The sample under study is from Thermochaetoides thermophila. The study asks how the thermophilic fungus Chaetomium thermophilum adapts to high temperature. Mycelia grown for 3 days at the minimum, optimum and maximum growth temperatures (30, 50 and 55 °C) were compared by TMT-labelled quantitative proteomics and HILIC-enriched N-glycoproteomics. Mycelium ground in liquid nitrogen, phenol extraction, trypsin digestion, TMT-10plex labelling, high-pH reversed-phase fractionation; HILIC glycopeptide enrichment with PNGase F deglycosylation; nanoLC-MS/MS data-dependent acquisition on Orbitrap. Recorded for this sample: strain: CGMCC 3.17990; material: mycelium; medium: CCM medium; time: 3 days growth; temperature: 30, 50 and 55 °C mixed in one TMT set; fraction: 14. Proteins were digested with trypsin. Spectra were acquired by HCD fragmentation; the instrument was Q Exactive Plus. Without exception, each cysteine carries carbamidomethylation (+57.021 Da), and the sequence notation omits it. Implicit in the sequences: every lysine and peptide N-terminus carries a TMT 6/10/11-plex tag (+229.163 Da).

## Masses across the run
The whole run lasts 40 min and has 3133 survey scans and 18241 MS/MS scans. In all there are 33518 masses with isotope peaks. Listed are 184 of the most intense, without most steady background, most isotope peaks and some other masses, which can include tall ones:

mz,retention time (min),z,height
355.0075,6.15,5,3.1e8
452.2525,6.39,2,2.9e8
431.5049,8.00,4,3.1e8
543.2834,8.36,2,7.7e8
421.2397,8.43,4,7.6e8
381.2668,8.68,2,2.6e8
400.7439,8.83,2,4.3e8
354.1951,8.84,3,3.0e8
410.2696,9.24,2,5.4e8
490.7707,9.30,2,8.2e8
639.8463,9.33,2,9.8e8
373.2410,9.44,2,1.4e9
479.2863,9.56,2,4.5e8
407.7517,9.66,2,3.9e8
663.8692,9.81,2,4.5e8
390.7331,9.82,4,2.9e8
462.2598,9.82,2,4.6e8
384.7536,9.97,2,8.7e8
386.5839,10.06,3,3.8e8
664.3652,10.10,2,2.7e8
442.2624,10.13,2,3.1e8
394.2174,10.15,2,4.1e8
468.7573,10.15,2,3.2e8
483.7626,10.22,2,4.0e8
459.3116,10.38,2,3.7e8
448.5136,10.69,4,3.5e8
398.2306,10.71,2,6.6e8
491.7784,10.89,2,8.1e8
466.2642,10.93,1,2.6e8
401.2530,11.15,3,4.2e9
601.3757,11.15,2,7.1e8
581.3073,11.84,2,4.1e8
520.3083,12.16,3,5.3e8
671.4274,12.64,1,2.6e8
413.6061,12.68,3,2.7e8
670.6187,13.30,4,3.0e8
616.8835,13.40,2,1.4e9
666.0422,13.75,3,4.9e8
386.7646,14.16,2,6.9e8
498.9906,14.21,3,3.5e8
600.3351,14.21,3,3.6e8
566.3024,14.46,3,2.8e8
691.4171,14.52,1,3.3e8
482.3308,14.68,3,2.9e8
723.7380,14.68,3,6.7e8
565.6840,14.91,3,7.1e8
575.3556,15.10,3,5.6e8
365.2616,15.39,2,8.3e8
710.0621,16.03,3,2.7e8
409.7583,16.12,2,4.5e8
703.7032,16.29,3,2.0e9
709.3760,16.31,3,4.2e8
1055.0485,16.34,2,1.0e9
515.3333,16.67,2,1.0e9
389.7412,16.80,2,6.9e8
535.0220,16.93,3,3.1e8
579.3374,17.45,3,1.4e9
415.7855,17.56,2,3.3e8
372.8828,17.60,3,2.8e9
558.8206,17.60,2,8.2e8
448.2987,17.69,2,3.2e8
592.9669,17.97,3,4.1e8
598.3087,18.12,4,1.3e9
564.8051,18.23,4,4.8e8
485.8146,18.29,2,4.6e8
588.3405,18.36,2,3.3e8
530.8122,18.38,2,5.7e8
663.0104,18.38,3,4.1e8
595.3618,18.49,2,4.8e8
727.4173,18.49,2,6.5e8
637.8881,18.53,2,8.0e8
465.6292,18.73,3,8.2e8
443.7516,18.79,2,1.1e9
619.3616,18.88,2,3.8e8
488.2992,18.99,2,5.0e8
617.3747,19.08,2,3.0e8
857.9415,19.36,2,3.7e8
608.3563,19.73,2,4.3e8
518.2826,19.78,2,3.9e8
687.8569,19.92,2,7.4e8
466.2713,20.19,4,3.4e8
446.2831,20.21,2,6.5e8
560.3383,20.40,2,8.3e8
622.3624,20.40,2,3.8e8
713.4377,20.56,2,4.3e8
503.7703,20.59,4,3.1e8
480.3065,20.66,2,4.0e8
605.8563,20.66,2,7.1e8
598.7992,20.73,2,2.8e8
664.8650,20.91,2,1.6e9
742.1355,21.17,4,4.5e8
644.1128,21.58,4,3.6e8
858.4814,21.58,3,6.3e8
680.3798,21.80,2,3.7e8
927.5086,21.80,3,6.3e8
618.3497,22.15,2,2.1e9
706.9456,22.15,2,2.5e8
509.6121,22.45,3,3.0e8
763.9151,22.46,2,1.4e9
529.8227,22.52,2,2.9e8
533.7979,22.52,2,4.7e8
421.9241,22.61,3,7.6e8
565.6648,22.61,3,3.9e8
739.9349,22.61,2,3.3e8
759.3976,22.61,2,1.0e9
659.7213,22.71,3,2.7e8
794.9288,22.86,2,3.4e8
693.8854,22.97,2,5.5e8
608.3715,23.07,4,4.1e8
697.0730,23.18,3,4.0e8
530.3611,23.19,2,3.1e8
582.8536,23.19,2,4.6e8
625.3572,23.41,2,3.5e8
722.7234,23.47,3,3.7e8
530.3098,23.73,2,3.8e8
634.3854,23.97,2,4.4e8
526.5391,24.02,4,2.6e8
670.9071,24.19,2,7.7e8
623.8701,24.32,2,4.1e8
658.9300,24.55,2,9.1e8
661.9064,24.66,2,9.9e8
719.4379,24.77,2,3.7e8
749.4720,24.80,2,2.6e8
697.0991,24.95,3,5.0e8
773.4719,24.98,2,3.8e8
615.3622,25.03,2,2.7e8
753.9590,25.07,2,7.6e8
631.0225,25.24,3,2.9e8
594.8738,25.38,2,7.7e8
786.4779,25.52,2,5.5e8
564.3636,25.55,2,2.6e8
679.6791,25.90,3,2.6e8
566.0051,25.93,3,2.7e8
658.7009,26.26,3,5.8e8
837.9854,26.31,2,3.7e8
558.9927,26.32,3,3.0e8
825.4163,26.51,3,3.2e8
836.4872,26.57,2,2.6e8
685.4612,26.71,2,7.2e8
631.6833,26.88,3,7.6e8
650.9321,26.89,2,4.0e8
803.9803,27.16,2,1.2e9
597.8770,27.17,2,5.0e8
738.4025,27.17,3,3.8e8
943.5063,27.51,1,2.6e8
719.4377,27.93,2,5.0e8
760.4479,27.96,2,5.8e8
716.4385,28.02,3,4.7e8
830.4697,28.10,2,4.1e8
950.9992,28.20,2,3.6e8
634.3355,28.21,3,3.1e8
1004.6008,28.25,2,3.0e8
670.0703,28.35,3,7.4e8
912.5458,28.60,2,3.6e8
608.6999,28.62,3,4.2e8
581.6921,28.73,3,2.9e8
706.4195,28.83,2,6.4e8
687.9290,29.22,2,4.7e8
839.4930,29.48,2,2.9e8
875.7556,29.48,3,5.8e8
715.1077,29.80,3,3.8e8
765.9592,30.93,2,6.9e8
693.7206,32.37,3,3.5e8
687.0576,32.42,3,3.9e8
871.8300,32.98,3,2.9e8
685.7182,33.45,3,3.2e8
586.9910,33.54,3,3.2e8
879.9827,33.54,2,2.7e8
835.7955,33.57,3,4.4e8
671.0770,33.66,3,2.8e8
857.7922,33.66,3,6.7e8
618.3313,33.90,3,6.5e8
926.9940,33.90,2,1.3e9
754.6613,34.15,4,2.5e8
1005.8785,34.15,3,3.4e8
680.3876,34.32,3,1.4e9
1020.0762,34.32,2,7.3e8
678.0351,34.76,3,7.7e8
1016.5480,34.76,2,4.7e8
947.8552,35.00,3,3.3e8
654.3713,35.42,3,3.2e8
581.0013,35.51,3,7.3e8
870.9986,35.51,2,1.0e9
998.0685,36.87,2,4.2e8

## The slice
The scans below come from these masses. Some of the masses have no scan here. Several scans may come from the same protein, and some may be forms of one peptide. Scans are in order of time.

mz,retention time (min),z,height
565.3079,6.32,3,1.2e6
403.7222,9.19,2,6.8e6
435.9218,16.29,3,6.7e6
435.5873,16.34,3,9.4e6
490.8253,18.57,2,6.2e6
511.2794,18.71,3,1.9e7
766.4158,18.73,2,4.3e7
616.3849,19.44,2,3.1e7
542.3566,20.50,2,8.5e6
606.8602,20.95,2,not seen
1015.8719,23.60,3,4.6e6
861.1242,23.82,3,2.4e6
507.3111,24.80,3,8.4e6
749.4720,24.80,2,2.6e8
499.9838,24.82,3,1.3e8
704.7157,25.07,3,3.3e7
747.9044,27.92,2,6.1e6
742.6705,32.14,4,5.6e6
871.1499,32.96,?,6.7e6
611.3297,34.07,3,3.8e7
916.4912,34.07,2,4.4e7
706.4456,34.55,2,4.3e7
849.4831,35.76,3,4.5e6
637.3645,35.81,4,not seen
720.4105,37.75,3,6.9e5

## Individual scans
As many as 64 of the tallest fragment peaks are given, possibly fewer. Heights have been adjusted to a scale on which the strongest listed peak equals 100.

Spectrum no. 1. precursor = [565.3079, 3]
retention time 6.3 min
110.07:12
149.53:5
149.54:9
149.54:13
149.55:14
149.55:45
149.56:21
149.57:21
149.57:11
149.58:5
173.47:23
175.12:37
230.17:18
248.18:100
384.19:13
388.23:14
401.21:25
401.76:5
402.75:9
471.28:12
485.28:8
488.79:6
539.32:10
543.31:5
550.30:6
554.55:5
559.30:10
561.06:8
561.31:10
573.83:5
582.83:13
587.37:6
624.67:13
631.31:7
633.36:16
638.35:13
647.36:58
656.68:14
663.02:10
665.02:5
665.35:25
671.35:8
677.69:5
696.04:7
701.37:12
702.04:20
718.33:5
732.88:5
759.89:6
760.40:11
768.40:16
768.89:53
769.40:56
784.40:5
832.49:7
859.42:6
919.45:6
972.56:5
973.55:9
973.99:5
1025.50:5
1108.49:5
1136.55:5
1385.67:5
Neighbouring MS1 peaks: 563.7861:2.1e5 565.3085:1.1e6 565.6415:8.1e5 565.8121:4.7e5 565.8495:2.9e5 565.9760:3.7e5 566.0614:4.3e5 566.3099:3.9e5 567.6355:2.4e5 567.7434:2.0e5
Putative IDs:
#1 KSGASSTSEPER, probability 99%
From: Uncharacterized protein (CTHT_0054380, G0SBQ2, Chaetomium thermophilum)
Identified fragments:
  175.12 y(1)
  230.17 tag ion
  384.19 y(3)-NH3
  401.21 y(3)
  401.76 b(4)^2
  488.79 b(6)^2
  539.32 b(7)^2
  559.30 precursor-H2O^3
  573.83 b(8)-H2O^2
  582.83 b(8)^2
  638.35 b(9)-H2O^2
  647.36 b(9)^2
  718.33 y(6)
  760.40 b(11)^2

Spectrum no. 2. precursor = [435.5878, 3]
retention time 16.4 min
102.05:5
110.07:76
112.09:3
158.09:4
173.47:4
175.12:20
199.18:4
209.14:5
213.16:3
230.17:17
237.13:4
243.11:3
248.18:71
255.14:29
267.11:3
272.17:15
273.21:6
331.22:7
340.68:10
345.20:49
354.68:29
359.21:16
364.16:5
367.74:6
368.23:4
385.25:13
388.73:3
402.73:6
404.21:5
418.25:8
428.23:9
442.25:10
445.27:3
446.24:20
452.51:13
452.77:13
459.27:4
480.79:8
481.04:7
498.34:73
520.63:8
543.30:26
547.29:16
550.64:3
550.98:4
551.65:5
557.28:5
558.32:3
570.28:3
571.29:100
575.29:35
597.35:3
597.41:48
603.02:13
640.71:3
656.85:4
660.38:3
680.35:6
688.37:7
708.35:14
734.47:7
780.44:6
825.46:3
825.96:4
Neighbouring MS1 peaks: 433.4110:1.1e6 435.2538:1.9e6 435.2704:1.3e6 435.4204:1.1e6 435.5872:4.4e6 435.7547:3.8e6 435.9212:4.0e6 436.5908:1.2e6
Putative IDs:
#1 DPEHVLLPR, probability 99%
From: Acyltransferase-like protein (CTHT_0068560, G0SH37, Chaetomium thermophilum)
Identified fragments:
  102.05 Imm-E
  110.07 Imm-H
  112.09 Imm-R-NH3
  158.09 y(1)-NH3
  175.12 y(1)
  209.14 internal-HV-CO
  213.16 internal-VL
  230.17 tag ion
  237.13 internal-HV
  255.14 y(2)-NH3
  267.11 internal-EH
  272.17 y(2)
  345.20 b(1)
  354.68 b(4)^2
  364.16 internal-PEH
  367.74 y(6)^2
  368.23 y(3)-NH3
  385.25 y(3)
  404.21 b(5)^2
  442.25 b(2)
  480.79 y(8)^2
  498.34 y(4)
  543.30 a(3)
  571.29 b(3)
  597.41 y(5)
  680.35 a(4)
  708.35 b(4)
  734.47 y(6)

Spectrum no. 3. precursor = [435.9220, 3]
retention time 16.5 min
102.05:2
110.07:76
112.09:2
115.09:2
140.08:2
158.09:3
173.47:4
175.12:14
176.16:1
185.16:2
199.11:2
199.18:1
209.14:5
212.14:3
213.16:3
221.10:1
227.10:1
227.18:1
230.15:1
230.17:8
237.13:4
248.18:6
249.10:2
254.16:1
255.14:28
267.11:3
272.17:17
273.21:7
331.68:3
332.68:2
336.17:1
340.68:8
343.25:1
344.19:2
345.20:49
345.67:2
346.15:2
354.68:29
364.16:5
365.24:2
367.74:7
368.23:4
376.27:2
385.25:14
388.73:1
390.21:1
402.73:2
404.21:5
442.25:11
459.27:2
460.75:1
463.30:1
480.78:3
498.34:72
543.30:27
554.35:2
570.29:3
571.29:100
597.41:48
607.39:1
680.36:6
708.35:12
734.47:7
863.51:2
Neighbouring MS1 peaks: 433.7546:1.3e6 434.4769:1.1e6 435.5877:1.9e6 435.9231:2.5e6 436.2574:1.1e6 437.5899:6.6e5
Putative IDs:
#1 DPEHVLLPR picked at isotope +1, probability 99%
From: Acyltransferase-like protein (CTHT_0068560, G0SH37, Chaetomium thermophilum)
Identified fragments:
  102.05 Imm-E
  110.07 Imm-H
  112.09 Imm-R-NH3
  158.09 y(1)-NH3
  175.12 y(1)
  185.16 internal-VL-CO
  199.11 internal-PE-CO
  199.18 internal-LL-CO
  209.14 internal-HV-CO
  213.16 internal-VL
  227.10 internal-PE
  227.18 internal-LL
  230.17 tag ion
  237.13 internal-HV
  249.10 internal-EH-H2O
  254.16 y(2)-H2O
  255.14 y(2)-NH3
  267.11 internal-EH
  272.17 y(2)
  345.20 b(1)
  345.67 b(4)-H2O^2
  346.15 internal-PEH-H2O
  354.68 b(4)^2
  364.16 internal-PEH
  367.74 y(6)^2
  368.23 y(3)-NH3
  385.25 y(3)
  404.21 b(5)^2
  442.25 b(2)
  460.75 b(6)^2
  463.30 internal-HVLL
  480.78 y(8)^2
  498.34 y(4)
  543.30 a(3)
  571.29 b(3)
  597.41 y(5)
  680.36 a(4)
  708.35 b(4)
  734.47 y(6)
  863.51 y(7)

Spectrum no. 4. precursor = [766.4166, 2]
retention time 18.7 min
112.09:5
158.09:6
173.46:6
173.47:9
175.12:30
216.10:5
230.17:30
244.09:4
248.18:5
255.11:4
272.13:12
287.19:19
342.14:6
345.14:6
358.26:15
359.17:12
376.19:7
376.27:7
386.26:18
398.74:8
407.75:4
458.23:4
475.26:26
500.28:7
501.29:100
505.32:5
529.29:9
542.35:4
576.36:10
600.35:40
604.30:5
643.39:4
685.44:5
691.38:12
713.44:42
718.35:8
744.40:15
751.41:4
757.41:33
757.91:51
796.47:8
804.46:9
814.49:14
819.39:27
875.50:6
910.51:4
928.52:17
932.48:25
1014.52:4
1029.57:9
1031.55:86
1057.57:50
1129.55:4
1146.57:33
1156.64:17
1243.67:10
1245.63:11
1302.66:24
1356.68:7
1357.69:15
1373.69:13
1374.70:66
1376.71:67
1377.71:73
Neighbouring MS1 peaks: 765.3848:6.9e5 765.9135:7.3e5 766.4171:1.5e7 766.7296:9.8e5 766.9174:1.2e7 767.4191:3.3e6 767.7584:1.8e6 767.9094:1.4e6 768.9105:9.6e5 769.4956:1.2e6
Putative IDs:
#1 GVDVITNEVSNR, probability 99%
From: Uncharacterized protein (CTHT_0029880, G0S8H3, Chaetomium thermophilum)
Identified fragments:
  112.09 Imm-R-NH3
  158.09 y(1)-NH3
  175.12 y(1)
  216.10 internal-TN
  230.17 tag ion
  244.09 internal-NE
  272.13 y(2)-NH3
  287.19 b(1)
  345.14 internal-TNE
  358.26 a(2)
  359.17 y(3)-NH3
  376.19 y(3)
  386.26 b(2)
  458.23 y(4)-NH3
  475.26 y(4)
  501.29 b(3)
  600.35 b(4)
  604.30 y(5)
  685.44 a(5)
  713.44 b(5)
  718.35 y(6)
  757.41 precursor-H2O^2
  757.91 precursor-NH3^2
  796.47 b(6)-H2O
  814.49 b(6)
  819.39 y(7)
  910.51 b(7)-H2O
  928.52 b(7)
  932.48 y(8)
  1014.52 y(9)-NH3
  1029.57 a(8)
  1031.55 y(9)
  1057.57 b(8)
  1129.55 y(10)-NH3
  1146.57 y(10)
  1156.64 b(9)
  1243.67 b(10)
  1245.63 y(11)

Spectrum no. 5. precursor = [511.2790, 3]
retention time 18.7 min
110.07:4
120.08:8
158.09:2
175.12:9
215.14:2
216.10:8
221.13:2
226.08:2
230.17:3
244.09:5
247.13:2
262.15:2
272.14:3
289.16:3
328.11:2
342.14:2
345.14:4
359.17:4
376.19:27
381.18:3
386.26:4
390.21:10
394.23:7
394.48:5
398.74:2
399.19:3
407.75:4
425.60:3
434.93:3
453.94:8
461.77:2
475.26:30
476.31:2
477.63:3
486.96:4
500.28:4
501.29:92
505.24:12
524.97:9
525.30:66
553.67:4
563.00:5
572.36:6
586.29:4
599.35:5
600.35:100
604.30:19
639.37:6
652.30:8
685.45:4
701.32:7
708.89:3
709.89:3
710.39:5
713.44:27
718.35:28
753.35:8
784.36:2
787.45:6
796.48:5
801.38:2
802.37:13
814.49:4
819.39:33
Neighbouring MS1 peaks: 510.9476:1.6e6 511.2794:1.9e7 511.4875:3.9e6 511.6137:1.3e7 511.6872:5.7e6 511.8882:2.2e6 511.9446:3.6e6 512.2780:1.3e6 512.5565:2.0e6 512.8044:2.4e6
Same neutral mass as scan 4, at another charge and at about the same time. The peaks in common include scan 4's b(5), b(6), y(1), y(3), y(4), y(5), y(6) and y(7).
Putative IDs:
#1 GVDVITNEVSNR, probability 99%
From: Uncharacterized protein (CTHT_0029880, G0S8H3, Chaetomium thermophilum)
Identified fragments:
  158.09 y(1)-NH3
  175.12 y(1)
  215.14 internal-IT
  216.10 internal-TN
  226.08 internal-NE-H2O
  230.17 tag ion
  244.09 internal-NE
  272.14 y(2)-NH3
  289.16 y(2)
  345.14 internal-TNE
  359.17 y(3)-NH3
  376.19 y(3)
  386.26 b(2)
  475.26 y(4)
  501.29 b(3)
  572.36 a(4)
  586.29 y(5)-H2O
  600.35 b(4)
  604.30 y(5)
  685.45 a(5)
  701.32 y(6)-NH3
  713.44 b(5)
  718.35 y(6)
  796.48 b(6)-H2O
  801.38 y(7)-H2O
  802.37 y(7)-NH3
  814.49 b(6)
  819.39 y(7)

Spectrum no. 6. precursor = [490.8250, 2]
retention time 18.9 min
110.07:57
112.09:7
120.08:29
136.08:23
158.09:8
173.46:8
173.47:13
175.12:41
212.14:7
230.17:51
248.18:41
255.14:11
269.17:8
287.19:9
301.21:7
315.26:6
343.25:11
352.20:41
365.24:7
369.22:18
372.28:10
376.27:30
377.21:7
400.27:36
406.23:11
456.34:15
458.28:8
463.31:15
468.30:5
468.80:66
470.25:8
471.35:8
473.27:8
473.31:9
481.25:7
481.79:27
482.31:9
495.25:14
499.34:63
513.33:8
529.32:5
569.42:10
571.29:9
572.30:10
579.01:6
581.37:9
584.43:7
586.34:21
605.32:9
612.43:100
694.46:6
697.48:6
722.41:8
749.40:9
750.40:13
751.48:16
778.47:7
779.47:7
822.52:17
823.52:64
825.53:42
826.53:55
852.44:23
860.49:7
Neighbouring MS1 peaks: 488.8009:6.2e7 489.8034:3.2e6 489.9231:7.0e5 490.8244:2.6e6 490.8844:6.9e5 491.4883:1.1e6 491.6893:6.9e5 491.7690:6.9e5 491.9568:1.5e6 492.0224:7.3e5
Putative IDs:
#1 GLVLPPR, probability 90%
From: proline--tRNA ligase (CTHT_0036140, G0S7A3, Chaetomium thermophilum)
Identified fragments:
  112.09 Imm-R-NH3
  158.09 y(1)-NH3
  175.12 y(1)
  230.17 tag ion
  255.14 y(2)-NH3
  287.19 b(1)
  352.20 y(3)-NH3
  369.22 y(3)
  372.28 a(2)
  400.27 b(2)
  471.35 a(3)
  482.31 y(4)
  499.34 b(3)
  581.37 y(5)
  584.43 a(4)
  612.43 b(4)
  694.46 y(6)

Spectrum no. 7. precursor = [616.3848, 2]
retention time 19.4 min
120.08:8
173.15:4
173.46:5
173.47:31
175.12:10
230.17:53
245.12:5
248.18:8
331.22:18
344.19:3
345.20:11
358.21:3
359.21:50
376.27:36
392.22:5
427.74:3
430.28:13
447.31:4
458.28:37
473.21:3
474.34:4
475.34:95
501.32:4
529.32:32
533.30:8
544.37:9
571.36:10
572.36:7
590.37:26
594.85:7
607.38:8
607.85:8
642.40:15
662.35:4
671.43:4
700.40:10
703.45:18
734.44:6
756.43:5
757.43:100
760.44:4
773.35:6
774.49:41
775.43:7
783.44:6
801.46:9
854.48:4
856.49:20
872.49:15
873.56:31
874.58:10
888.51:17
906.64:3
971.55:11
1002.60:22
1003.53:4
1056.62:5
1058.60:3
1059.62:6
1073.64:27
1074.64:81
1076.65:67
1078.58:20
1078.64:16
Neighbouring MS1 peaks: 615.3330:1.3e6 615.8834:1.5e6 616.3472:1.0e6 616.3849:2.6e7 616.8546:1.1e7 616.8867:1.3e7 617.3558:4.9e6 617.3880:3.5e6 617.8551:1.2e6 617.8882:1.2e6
Putative IDs:
#1 EVALDVK, probability 99%
From: Coenzyme A synthetase-like protein (CTHT_0063670, G0SEG5, Chaetomium thermophilum)
Identified fragments:
  230.17 tag ion
  331.22 a(1)
  359.21 b(1)
  376.27 y(1)
  430.28 a(2)
  458.28 b(2)
  475.34 y(2)
  501.32 a(3)
  529.32 b(3)
  572.36 y(3)-H2O
  590.37 y(3)
  607.38 precursor-H2O^2
  642.40 b(4)
  703.45 y(4)
  757.43 b(5)
  774.49 y(5)
  856.49 b(6)
  873.56 y(6)
Likely interfering peptide: DIIETAVSR (2+, m/z 616.85): y(1) 175.12, y(5) 533.30, b(3) 571.36, y(6) 662.35, b(4) 700.40, y(7) 775.43, b(5) 801.46, b(6) 872.49, y(8) 888.51

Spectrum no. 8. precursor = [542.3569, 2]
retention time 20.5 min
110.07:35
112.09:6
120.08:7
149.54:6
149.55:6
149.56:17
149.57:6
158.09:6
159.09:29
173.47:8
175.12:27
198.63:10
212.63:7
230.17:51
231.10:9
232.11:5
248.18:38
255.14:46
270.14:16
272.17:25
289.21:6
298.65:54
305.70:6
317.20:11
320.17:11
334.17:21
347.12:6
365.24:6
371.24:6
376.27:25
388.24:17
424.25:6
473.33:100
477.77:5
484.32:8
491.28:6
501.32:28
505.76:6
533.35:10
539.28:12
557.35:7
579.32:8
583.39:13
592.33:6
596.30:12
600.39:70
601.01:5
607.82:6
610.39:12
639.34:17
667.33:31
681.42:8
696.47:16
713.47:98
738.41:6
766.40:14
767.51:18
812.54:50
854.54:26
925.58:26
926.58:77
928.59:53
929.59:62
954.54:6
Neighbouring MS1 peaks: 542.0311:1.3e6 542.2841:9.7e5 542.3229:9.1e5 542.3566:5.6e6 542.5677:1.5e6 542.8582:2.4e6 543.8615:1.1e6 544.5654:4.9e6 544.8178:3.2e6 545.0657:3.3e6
Putative IDs:
#1 SAIVLVPR, probability 99%
From: Coenzyme A synthetase-like protein (CTHT_0063670, G0SEG5, Chaetomium thermophilum)
Identified fragments:
  112.09 Imm-R-NH3
  158.09 y(1)-NH3
  175.12 y(1)
  230.17 tag ion
  255.14 y(2)-NH3
  272.17 y(2)
  289.21 a(1)
  317.20 b(1)
  371.24 y(3)
  388.24 b(2)
  473.33 a(3)
  484.32 y(4)
  501.32 b(3)
  533.35 precursor-H2O^2
  583.39 y(5)
  600.39 b(4)
  696.47 y(6)
  713.47 b(5)
  767.51 y(7)
  812.54 b(6)

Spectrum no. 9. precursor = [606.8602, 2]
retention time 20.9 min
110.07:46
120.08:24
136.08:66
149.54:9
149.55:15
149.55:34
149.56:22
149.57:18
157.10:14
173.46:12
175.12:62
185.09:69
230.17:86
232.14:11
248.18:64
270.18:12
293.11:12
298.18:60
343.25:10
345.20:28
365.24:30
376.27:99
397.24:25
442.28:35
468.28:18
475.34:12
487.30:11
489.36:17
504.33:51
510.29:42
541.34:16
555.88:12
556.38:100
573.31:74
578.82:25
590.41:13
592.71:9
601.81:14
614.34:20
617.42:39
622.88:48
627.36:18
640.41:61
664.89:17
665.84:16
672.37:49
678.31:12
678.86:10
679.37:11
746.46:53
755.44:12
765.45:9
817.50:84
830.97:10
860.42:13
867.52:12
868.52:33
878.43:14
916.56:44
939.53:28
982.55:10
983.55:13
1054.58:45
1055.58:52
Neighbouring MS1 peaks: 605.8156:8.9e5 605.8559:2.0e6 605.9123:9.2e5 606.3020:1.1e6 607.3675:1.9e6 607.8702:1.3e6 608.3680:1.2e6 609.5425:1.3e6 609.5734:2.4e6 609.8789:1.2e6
Putative IDs:
#1 DLDVPVAVR, probability 99%
From: proline--tRNA ligase (CTHT_0036140, G0S7A3, Chaetomium thermophilum)
Identified fragments:
  175.12 y(1)
  230.17 tag ion
  345.20 b(1)
  541.34 y(5)
  573.31 b(3)
  640.41 y(6)
  672.37 b(4)
  755.44 y(7)
  868.52 y(8)
  939.53 b(7)

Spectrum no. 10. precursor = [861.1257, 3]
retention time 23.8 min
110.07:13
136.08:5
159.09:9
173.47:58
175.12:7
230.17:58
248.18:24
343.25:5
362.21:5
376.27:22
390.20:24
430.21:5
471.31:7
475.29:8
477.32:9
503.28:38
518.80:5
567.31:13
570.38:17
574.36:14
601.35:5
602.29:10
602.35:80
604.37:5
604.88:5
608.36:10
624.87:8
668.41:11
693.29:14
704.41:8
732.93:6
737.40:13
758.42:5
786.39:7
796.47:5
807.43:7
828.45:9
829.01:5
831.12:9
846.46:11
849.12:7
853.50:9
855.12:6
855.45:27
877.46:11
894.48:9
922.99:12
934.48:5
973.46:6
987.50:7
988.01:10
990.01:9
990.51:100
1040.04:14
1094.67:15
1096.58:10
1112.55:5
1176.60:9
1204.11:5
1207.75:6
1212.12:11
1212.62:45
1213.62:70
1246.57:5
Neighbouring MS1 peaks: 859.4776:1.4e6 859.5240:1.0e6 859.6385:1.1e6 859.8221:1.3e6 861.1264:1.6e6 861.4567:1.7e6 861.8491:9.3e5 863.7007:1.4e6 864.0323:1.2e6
Putative IDs:
#1 CLVPECEEQIKEMTK, probability 99%
From: proline--tRNA ligase (CTHT_0036140, G0S7A3, Chaetomium thermophilum)
Identified fragments:
  230.17 tag ion
  362.21 a(1)
  376.27 y(1)
  390.20 b(1)
  475.29 a(2)
  477.32 y(2)
  503.28 b(2)
  574.36 a(3)
  602.35 b(3)
  604.37 y(6)^2
  604.88 y(6)^2 isotope
  608.36 y(3)
  668.41 y(7)^2
  732.93 y(8)^2
  737.40 y(4)
  828.45 b(5)
  855.12 precursor-H2O^3
  855.45 precursor-NH3^3
  877.46 y(10)^2
  922.99 b(11)^2
  987.50 b(12)^2
  988.01 b(12)^2 isotope
  990.51 y(12)^2
  1040.04 y(13)^2
  1094.67 y(5)
  1096.58 y(14)^2
  1207.75 y(6)
  1246.57 b(8)

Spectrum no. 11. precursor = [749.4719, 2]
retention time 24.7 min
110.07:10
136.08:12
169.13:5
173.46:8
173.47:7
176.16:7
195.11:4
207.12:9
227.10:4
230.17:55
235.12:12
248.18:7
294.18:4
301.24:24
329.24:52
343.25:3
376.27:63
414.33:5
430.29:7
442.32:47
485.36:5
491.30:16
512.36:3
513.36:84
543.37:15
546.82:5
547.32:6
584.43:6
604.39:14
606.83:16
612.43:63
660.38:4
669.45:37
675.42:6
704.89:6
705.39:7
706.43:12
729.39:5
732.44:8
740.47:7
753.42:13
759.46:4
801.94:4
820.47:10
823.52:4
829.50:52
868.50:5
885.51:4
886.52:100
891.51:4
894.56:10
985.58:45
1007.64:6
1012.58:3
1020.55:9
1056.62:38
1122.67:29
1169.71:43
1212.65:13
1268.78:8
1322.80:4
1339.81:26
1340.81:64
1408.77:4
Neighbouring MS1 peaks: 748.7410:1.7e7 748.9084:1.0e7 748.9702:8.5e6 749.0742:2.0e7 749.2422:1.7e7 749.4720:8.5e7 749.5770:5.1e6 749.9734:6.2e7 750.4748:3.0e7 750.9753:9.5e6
Putative IDs:
#1 VLAVGPGALDK, probability 99%
From: Putative mitochondrial 10 kDa heat shock protein (CTHT_0031390, G0S4L1, Chaetomium thermophilum)
Identified fragments:
  230.17 tag ion
  301.24 a(1)
  329.24 b(1)
  376.27 y(1)
  414.33 a(2)
  442.32 b(2)
  485.36 a(3)
  491.30 y(2)
  513.36 b(3)
  584.43 a(4)
  604.39 y(3)
  612.43 b(4)
  669.45 b(5)
  675.42 y(4)
  732.44 y(5)
  740.47 precursor-H2O^2
  823.52 b(7)
  829.50 y(6)
  886.52 y(7)
  894.56 b(8)
  985.58 y(8)
  1007.64 b(9)
  1056.62 y(9)
  1122.67 b(10)
  1169.71 y(10)

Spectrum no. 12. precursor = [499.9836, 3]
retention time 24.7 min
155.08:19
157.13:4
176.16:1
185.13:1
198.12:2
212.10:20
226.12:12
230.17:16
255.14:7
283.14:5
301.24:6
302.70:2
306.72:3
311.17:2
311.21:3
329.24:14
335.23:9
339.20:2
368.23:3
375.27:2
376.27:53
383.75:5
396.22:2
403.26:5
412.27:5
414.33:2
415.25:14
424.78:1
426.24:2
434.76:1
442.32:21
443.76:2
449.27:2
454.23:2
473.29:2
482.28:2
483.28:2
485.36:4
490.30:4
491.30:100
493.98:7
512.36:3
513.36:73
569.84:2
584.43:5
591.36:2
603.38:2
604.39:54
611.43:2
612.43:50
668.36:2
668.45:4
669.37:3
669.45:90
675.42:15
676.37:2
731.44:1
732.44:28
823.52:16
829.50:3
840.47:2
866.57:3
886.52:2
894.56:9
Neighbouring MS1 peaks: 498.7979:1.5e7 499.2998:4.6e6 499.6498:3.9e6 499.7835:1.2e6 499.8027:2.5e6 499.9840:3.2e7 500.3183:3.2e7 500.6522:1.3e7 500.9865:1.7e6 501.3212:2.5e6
The same neutral mass as scan 11, in a different charge state and at about the same time. Shared peaks include that scan's b(8), y(1), y(2), y(3), y(4), y(5), y(6) and y(7).
Putative IDs:
#1 VLAVGPGALDK, probability 99%
From: Putative mitochondrial 10 kDa heat shock protein (CTHT_0031390, G0S4L1, Chaetomium thermophilum)
Identified fragments:
  155.08 internal-GP
  157.13 internal-LA-CO
  185.13 internal-LA
  212.10 internal-GPG
  226.12 internal-PGA
  230.17 tag ion
  283.14 internal-GPGA
  301.24 a(1)
  302.70 y(3)^2
  311.17 internal-VGPG
  329.24 b(1)
  339.20 internal-PGAL
  376.27 y(1)
  414.33 a(2)
  415.25 y(6)^2
  434.76 y(7)-H2O^2
  442.32 b(2)
  443.76 y(7)^2
  454.23 internal-PGALD
  473.29 y(2)-H2O
  485.36 a(3)
  491.30 y(2)
  493.98 precursor-H2O^3
  513.36 b(3)
  584.43 a(4)
  604.39 y(3)
  612.43 b(4)
  669.45 b(5)
  675.42 y(4)
  732.44 y(5)
  823.52 b(7)
  829.50 y(6)
  866.57 a(8)
  886.52 y(7)
  894.56 b(8)

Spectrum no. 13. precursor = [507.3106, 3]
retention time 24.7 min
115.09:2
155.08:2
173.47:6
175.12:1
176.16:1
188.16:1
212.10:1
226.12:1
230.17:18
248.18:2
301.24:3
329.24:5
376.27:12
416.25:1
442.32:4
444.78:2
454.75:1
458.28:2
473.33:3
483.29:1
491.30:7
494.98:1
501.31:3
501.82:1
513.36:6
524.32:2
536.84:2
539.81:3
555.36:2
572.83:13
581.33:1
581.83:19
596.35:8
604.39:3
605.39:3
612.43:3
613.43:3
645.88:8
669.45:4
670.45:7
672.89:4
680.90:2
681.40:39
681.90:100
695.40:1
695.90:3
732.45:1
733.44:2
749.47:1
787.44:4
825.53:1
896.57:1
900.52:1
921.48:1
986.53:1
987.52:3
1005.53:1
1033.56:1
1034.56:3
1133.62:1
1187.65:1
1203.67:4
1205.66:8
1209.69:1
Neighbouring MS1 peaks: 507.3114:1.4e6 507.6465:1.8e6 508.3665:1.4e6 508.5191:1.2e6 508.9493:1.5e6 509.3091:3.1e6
Putative IDs: unknown

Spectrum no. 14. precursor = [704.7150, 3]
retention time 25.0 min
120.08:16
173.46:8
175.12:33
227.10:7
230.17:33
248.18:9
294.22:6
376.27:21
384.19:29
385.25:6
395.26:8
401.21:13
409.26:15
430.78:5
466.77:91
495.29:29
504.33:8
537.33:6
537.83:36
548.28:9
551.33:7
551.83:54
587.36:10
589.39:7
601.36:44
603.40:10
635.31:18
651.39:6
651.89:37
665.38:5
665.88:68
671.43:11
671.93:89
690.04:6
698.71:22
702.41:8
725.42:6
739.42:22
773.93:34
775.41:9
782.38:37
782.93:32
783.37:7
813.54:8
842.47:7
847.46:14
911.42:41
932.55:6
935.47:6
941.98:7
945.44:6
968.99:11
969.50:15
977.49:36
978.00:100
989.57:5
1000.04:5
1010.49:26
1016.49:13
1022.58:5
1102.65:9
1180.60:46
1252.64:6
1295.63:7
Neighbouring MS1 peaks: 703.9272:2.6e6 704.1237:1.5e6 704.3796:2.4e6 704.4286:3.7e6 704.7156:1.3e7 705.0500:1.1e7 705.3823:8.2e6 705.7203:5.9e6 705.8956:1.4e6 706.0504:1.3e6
Putative IDs:
#1 KTEDGLVEFSFPER, probability 99%
From: Acyltransferase-like protein (CTHT_0068560, G0SH37, Chaetomium thermophilum)
Identified fragments:
  120.08 Imm-F
  175.12 y(1)
  227.10 internal-PE
  230.17 tag ion
  294.22 b(1)^2
  384.19 y(3)-NH3
  401.21 y(3)
  409.26 b(3)^2
  466.77 b(4)^2
  495.29 b(5)^2
  548.28 y(4)
  551.83 b(6)^2
  601.36 b(7)^2
  635.31 y(5)
  665.88 b(8)^2
  698.71 precursor-H2O^3
  739.42 b(9)^2
  773.93 b(10)-H2O^2
  782.38 y(6)
  782.93 b(10)^2
  847.46 b(11)-H2O^2
  911.42 y(7)
  932.55 b(4)
  989.57 b(5)
  1010.49 y(8)
  1102.65 b(6)
  1180.60 y(10)
  1295.63 y(11)

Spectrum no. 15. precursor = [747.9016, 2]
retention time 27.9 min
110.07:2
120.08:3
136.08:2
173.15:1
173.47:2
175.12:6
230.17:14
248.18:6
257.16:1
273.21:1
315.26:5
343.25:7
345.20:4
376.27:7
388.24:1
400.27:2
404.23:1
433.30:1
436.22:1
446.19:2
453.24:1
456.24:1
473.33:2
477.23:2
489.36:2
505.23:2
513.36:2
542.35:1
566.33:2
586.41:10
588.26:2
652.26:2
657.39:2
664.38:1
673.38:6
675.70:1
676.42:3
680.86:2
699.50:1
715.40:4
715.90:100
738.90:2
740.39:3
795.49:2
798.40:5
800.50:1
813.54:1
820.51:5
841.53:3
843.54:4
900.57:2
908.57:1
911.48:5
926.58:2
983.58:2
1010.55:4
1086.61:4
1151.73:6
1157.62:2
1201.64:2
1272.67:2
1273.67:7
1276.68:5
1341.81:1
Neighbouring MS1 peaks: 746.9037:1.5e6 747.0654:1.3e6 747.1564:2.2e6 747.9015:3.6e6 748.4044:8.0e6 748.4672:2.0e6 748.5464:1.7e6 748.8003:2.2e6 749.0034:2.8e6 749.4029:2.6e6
Putative IDs:
#1 DCM[Oxidation]PLIVFVR, probability 90%
From: 40S ribosomal protein S4 (CTHT_0012920, G0S1A6, Chaetomium thermophilum)
Identified fragments:
  120.08 Imm-F
  175.12 y(1)
  230.17 tag ion
  257.16 y(2)-NH3
  345.20 b(1)
  404.23 y(3)-NH3
  477.23 a(2)
  505.23 b(2)
  588.26 b(3)-CH4SO
  652.26 b(3)
  715.90 precursor-CH4SO^2
  738.90 precursor-H2O^2
  798.40 b(5)-CH4SO
  843.54 y(7)
  911.48 b(6)-CH4SO
  926.58 y(8)-CH4SO
  1010.55 b(7)-CH4SO
  1086.61 y(9)-CH4SO
  1157.62 b(8)-CH4SO
Likely interfering peptide: IPGAINIPIK (2+, m/z 747.49): y(1) 376.27, y(2) 489.36, y(3) 586.41, y(4) 699.50, b(6) 795.49, y(5) 813.54, y(9) 1151.73

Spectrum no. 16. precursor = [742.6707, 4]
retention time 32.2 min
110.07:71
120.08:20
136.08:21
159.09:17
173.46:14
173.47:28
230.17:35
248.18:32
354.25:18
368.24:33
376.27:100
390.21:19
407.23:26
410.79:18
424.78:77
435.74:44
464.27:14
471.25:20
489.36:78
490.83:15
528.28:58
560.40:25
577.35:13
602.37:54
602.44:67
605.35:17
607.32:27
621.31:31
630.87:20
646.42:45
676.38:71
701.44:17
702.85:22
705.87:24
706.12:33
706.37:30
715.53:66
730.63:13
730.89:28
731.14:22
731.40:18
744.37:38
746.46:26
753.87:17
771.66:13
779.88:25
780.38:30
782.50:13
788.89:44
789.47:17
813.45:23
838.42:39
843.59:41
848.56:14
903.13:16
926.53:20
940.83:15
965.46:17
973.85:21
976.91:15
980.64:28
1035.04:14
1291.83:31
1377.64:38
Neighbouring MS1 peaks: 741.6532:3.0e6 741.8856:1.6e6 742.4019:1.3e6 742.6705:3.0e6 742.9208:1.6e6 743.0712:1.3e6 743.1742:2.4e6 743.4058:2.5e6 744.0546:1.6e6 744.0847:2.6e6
Putative IDs:
#1 DFIAHGANWYTAVPTIHQILLK picked at isotope +1, probability 99%
From: Coenzyme A synthetase-like protein (CTHT_0063670, G0SEG5, Chaetomium thermophilum)
Identified fragments:
  110.07 Imm-H
  120.08 Imm-F
  136.08 Imm-Y
  159.09 Imm-W
  230.17 tag ion
  376.27 y(1)
  407.23 b(5)^2
  435.74 b(6)^2
  464.27 a(2)
  471.25 b(7)^2
  489.36 y(2)
  490.83 y(6)^2
  528.28 b(8)^2
  577.35 a(3)
  602.44 y(3)
  605.35 b(3)
  621.31 b(9)^2
  646.42 y(9)^2
  676.38 b(4)
  702.85 b(10)^2
  715.53 y(4)
  744.37 b(11)-H2O^2
  779.88 b(12)-H2O^2
  780.38 b(12)-NH3^2
  788.89 b(12)^2
  813.45 b(5)
  838.42 b(13)^2
  843.59 y(5)
  980.64 y(6)
  1291.83 y(9)

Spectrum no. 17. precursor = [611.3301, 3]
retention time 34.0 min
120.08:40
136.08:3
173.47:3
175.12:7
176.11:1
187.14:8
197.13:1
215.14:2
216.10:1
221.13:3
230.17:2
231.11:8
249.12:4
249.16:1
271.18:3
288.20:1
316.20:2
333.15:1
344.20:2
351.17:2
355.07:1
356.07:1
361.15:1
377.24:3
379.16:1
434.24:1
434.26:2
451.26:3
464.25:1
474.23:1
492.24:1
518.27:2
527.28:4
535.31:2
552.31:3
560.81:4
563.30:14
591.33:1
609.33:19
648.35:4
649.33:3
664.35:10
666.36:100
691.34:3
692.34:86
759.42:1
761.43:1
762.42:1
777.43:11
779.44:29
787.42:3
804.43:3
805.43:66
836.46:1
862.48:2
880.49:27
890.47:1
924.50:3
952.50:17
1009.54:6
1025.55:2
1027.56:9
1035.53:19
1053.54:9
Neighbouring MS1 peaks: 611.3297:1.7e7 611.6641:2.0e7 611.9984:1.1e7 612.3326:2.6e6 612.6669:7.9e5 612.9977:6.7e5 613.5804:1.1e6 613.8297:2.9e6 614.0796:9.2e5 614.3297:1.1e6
Putative IDs:
#1 FGEEIFTIGGTYLR, probability 99%
From: Acyltransferase-like protein (CTHT_0068560, G0SH37, Chaetomium thermophilum)
Identified fragments:
  120.08 Imm-F
  136.08 Imm-Y
  175.12 y(1)
  187.14 internal-TI-CO
  197.13 internal-TI-H2O
  215.14 internal-TI
  216.10 internal-GGT
  221.13 internal-FT-CO
  230.17 tag ion
  231.11 internal-FT-H2O
  249.12 internal-FT
  271.18 y(2)-NH3
  288.20 y(2)
  377.24 b(1)
  379.16 internal-GGTY
  434.24 y(3)-NH3
  434.26 b(2)
  451.26 y(3)
  535.31 a(3)
  552.31 y(4)
  563.30 b(3)
  591.33 y(5)-H2O
  609.33 y(5)
  648.35 y(6)-H2O
  649.33 y(6)-NH3
  664.35 a(4)
  666.36 y(6)
  692.34 b(4)
  761.43 y(7)-H2O
  777.43 a(5)
  779.44 y(7)
  787.42 b(5)-H2O
  805.43 b(5)
  862.48 y(8)-H2O
  880.49 y(8)
  924.50 a(6)
  952.50 b(6)
  1009.54 y(9)-H2O
  1025.55 a(7)
  1027.56 y(9)
  1035.53 b(7)-H2O
  1053.54 b(7)

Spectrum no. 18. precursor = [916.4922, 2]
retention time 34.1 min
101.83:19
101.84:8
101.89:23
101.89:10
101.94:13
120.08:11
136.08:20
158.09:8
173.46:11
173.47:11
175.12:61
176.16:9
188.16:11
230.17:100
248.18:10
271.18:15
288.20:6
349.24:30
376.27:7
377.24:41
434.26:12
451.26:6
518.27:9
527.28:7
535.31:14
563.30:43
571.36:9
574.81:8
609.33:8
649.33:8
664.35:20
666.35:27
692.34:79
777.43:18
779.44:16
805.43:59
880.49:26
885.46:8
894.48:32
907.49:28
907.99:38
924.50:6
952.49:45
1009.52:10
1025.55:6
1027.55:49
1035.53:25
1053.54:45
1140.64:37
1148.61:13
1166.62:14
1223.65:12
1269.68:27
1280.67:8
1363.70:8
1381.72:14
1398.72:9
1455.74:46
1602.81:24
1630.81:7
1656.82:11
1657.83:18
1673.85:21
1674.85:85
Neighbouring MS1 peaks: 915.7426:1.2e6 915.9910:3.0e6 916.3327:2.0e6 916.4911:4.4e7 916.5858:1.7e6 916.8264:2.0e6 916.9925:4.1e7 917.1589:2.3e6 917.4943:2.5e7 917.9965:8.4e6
Same neutral mass as scan 17, in a different charge state and at about the same time. The peaks in common include scan 17's y(1), y(2), y(3), y(5), y(6), y(7), y(8) and y(9).
Putative IDs:
#1 FGEEIFTIGGTYLR, probability 99%
From: Acyltransferase-like protein (CTHT_0068560, G0SH37, Chaetomium thermophilum)
Identified fragments:
  120.08 Imm-F
  136.08 Imm-Y
  158.09 y(1)-NH3
  175.12 y(1)
  230.17 tag ion
  271.18 y(2)-NH3
  288.20 y(2)
  349.24 a(1)
  377.24 b(1)
  451.26 y(3)
  535.31 a(3)
  563.30 b(3)
  609.33 y(5)
  649.33 y(6)-NH3
  664.35 a(4)
  666.35 y(6)
  692.34 b(4)
  777.43 a(5)
  779.44 y(7)
  805.43 b(5)
  880.49 y(8)
  907.49 precursor-H2O^2
  907.99 precursor-H2O^2 isotope
  924.50 a(6)
  952.49 b(6)
  1025.55 a(7)
  1027.55 y(9)
  1035.53 b(7)-H2O
  1053.54 b(7)
  1140.64 y(10)
  1148.61 b(8)-H2O
  1166.62 b(8)
  1223.65 b(9)
  1269.68 y(11)
  1280.67 b(10)
  1363.70 b(11)-H2O
  1381.72 b(11)
  1398.72 y(12)
  1455.74 y(13)

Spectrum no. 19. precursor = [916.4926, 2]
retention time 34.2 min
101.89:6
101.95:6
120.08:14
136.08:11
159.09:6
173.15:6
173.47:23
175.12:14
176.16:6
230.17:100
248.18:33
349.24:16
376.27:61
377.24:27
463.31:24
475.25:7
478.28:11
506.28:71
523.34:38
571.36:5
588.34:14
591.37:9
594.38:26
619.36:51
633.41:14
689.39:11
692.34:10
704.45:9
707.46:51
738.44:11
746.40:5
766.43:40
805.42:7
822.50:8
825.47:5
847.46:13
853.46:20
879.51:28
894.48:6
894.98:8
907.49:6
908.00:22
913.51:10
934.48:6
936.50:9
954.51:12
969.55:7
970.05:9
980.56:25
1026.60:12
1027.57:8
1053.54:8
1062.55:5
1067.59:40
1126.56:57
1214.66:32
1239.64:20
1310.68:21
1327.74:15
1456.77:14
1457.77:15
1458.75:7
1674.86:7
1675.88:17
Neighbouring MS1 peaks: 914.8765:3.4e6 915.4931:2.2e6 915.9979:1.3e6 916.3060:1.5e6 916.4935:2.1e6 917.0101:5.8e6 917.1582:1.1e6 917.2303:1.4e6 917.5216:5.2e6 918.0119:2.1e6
The same precursor as scan 18 and at about the same time. Recurring here: that scan's b(1), b(4), b(5), b(7), y(1) and y(9).
Putative IDs:
#1 FGEEIFTIGGTYLR, probability 85%
From: Acyltransferase-like protein (CTHT_0068560, G0SH37, Chaetomium thermophilum)
Identified fragments:
  120.08 Imm-F
  136.08 Imm-Y
  175.12 y(1)
  230.17 tag ion
  349.24 a(1)
  377.24 b(1)
  692.34 b(4)
  805.42 b(5)
  907.49 precursor-H2O^2
  934.48 b(6)-H2O
  1027.57 y(9)
  1053.54 b(7)

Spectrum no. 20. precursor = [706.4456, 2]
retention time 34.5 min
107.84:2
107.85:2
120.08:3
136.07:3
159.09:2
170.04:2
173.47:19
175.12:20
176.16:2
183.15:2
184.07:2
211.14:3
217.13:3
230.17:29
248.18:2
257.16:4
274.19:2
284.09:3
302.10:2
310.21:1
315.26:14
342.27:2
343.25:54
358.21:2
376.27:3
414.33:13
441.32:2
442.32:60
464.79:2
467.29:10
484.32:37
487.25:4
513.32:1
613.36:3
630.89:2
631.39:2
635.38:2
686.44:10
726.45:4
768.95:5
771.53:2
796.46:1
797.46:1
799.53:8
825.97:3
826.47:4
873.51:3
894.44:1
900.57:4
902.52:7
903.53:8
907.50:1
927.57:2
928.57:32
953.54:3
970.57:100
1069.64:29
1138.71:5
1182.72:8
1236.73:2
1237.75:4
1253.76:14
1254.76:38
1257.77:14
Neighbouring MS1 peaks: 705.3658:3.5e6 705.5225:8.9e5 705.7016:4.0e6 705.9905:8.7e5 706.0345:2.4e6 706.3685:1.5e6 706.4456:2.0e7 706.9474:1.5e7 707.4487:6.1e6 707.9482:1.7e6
Putative IDs:
#1 LVPFLEPLVR, probability 99%
From: Delta-aminolevulinic acid dehydratase (CTHT_0051940, G0SDI8, Chaetomium thermophilum)
Identified fragments:
  120.08 Imm-F
  175.12 y(1)
  183.15 internal-PL-CO
  211.14 internal-PL
  230.17 tag ion
  257.16 y(2)-NH3
  274.19 y(2)
  310.21 internal-PLV
  315.26 a(1)
  343.25 b(1)
  358.21 internal-PFL
  414.33 a(2)
  442.32 b(2)
  467.29 y(4)-NH3
  484.32 y(4)
  487.25 internal-PFLE
  613.36 y(5)
  686.44 b(4)
  726.45 y(6)
  771.53 a(5)
  799.53 b(5)
  873.51 y(7)
  900.57 a(6)
  928.57 b(6)
  953.54 y(8)-NH3
  970.57 y(8)
  1069.64 y(9)
  1138.71 b(8)

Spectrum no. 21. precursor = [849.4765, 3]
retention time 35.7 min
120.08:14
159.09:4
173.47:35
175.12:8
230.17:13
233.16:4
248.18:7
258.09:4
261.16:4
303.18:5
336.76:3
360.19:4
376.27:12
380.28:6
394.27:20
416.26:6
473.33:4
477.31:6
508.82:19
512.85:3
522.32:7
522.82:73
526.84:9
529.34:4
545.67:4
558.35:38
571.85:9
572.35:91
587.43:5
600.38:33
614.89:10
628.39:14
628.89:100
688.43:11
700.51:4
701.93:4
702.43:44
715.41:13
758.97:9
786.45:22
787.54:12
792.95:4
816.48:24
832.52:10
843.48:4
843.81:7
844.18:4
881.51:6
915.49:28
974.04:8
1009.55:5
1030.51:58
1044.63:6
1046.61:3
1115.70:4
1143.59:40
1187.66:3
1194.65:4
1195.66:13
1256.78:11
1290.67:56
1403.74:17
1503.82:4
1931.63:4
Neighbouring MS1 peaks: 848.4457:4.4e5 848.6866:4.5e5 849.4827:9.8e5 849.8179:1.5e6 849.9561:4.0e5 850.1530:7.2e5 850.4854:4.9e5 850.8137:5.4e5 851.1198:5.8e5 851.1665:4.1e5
Putative IDs:
#1 KLSPCVIFLDEADALLGAR, probability 90%
From: AAA+ ATPase domain-containing protein (CTHT_0001250, G0RZ07, Chaetomium thermophilum)
Identified fragments:
  120.08 Imm-F
  175.12 y(1)
  230.17 tag ion
  233.16 internal-IF-CO
  258.09 internal-PC
  261.16 internal-IF
  303.18 y(3)
  394.27 b(3)^2
  416.26 y(4)
  522.82 b(5)^2
  529.34 y(5)
  572.35 b(6)^2
  587.43 b(1)
  600.38 y(6)
  628.89 b(7)^2
  700.51 b(2)
  702.43 b(8)^2
  715.41 y(7)
  758.97 b(9)^2
  786.45 y(8)
  787.54 b(3)
  816.48 b(10)^2
  843.48 precursor-H2O^3
  843.81 precursor-NH3^3
  915.49 y(9)
  974.04 b(13)^2
  1009.55 b(14)^2
  1030.51 y(10)
  1044.63 b(5)
  1256.78 b(7)
  1290.67 y(12)
  1403.74 y(13)

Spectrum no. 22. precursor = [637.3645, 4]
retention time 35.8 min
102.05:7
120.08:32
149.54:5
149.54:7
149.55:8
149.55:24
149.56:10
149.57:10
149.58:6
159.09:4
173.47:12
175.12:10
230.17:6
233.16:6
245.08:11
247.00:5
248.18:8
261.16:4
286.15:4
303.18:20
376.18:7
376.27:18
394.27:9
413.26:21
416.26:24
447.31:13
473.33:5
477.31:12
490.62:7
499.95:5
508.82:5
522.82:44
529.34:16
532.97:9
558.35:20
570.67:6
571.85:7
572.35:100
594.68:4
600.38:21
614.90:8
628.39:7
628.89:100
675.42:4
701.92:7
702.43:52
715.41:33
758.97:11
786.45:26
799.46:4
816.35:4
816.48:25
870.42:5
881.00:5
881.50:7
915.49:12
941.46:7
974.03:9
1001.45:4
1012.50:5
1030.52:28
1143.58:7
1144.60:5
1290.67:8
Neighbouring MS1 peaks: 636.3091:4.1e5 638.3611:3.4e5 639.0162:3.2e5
Same neutral mass as scan 21, at another charge and at about the same time. Shared peaks include that scan's y(4), y(5), y(6), y(7), y(8), y(9), y(10) and y(12).
Putative IDs:
#1 KLSPCVIFLDEADALLGAR, probability 99%
From: AAA+ ATPase domain-containing protein (CTHT_0001250, G0RZ07, Chaetomium thermophilum)
Identified fragments:
  102.05 Imm-E
  120.08 Imm-F
  175.12 y(1)
  230.17 tag ion
  233.16 internal-IF-CO
  245.08 internal-DE
  261.16 internal-IF
  286.15 y(3)-NH3
  303.18 y(3)
  376.18 internal-FLD
  394.27 b(3)^2
  416.26 y(4)
  522.82 b(5)^2
  529.34 y(5)
  572.35 b(6)^2
  600.38 y(6)
  628.89 b(7)^2
  702.43 b(8)^2
  715.41 y(7)
  758.97 b(9)^2
  786.45 y(8)
  816.48 b(10)^2
  881.00 b(11)^2
  881.50 b(11)^2 isotope
  915.49 y(9)
  974.03 b(13)^2
  1012.50 y(10)-H2O
  1030.52 y(10)
  1290.67 y(12)

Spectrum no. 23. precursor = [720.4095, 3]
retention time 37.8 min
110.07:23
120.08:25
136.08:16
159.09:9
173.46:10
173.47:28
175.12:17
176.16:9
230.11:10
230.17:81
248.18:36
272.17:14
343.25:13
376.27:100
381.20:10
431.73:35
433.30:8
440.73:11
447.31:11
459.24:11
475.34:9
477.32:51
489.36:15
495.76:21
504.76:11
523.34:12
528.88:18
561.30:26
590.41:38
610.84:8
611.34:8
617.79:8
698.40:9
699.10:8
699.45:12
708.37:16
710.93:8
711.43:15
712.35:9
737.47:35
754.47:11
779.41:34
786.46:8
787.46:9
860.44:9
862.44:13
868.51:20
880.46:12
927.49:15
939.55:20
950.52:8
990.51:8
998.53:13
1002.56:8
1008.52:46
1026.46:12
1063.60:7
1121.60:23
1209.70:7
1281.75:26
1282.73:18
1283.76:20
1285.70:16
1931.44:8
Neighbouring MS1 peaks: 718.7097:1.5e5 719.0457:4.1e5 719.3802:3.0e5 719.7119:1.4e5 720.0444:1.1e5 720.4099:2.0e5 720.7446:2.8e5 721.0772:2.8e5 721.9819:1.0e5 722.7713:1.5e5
Putative IDs:
#1 TQ[Deamidated]FTATQLVAMFLTK, probability 95%
From: Uncharacterized protein (CTHT_0029880, G0S8H3, Chaetomium thermophilum)
Identified fragments:
  120.08 Imm-F
  230.17 tag ion
  376.27 y(1)
  477.32 y(2)
  590.41 y(3)
  708.37 b(4)
  737.47 y(4)
  779.41 b(5)
  862.44 b(6)-H2O
  868.51 y(5)
  880.46 b(6)
  939.55 y(6)
  990.51 b(7)-H2O
  1008.52 b(7)
  1121.60 b(8)

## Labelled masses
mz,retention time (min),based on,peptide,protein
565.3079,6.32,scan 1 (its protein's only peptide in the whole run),KSGASSTSEPER,Uncharacterized protein (G0SBQ2) (rests on one peptide)
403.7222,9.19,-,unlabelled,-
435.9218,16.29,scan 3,DPEHVLLPR picked at isotope +1,Acyltransferase-like protein (G0SH37)
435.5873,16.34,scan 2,DPEHVLLPR,Acyltransferase-like protein (G0SH37)
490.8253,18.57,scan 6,GLVLPPR,proline--tRNA ligase (G0S7A3)
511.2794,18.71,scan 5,GVDVITNEVSNR,Uncharacterized protein (G0S8H3)
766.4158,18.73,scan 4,GVDVITNEVSNR,Uncharacterized protein (G0S8H3)
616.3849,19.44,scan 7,EVALDVK,Coenzyme A synthetase-like protein (G0SEG5)
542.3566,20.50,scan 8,SAIVLVPR,Coenzyme A synthetase-like protein (G0SEG5)
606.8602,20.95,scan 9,DLDVPVAVR,proline--tRNA ligase (G0S7A3)
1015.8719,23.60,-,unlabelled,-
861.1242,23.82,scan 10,CLVPECEEQIKEMTK,proline--tRNA ligase (G0S7A3)
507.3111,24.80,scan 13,unlabelled,-
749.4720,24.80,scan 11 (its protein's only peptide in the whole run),VLAVGPGALDK,Putative mitochondrial 10 kDa heat shock protein (G0S4L1) (rests on one peptide)
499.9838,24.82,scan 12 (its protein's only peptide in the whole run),VLAVGPGALDK,Putative mitochondrial 10 kDa heat shock protein (G0S4L1) (rests on one peptide)
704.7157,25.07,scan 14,KTEDGLVEFSFPER,Acyltransferase-like protein (G0SH37)
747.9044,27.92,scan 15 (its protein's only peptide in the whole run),DCM[Oxidation]PLIVFVR,40S ribosomal protein S4 (G0S1A6) (rests on one peptide)
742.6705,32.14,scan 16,DFIAHGANWYTAVPTIHQILLK picked at isotope +1,Coenzyme A synthetase-like protein (G0SEG5)
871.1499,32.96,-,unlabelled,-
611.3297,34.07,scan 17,FGEEIFTIGGTYLR,Acyltransferase-like protein (G0SH37)
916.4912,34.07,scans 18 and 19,FGEEIFTIGGTYLR,Acyltransferase-like protein (G0SH37)
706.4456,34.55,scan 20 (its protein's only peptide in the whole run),LVPFLEPLVR,Delta-aminolevulinic acid dehydratase (G0SDI8) (rests on one peptide)
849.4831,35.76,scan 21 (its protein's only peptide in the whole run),KLSPCVIFLDEADALLGAR,AAA+ ATPase domain-containing protein (G0RZ07) (rests on one peptide)
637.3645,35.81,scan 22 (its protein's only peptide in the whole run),KLSPCVIFLDEADALLGAR,AAA+ ATPase domain-containing protein (G0RZ07) (rests on one peptide)
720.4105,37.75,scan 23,TQ[Deamidated]FTATQLVAMFLTK,Uncharacterized protein (G0S8H3)

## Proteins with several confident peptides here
- Scans 2, 3, 14, 17, 18 and 19: 3 peptides of Acyltransferase-like protein (CTHT_0068560, G0SH37, Chaetomium thermophilum). These scans cover residues 120-133, 254-262 and 295-308 of its 416 residues.
- Scans 4, 5 and 23: 2 peptides of Uncharacterized protein (CTHT_0029880, G0S8H3, Chaetomium thermophilum). These scans cover residues 22-33 and 109-123 of its 757 residues.
- Scans 6, 9 and 10: 3 peptides of proline--tRNA ligase (CTHT_0036140, G0S7A3, Chaetomium thermophilum). These scans cover residues 136-144, 317-323 and 473-487 of its 546 residues.
- Scans 7, 8 and 16: 3 peptides of Coenzyme A synthetase-like protein (CTHT_0063670, G0SEG5, Chaetomium thermophilum). These scans cover residues 99-106, 137-143 and 246-267 of its 514 residues.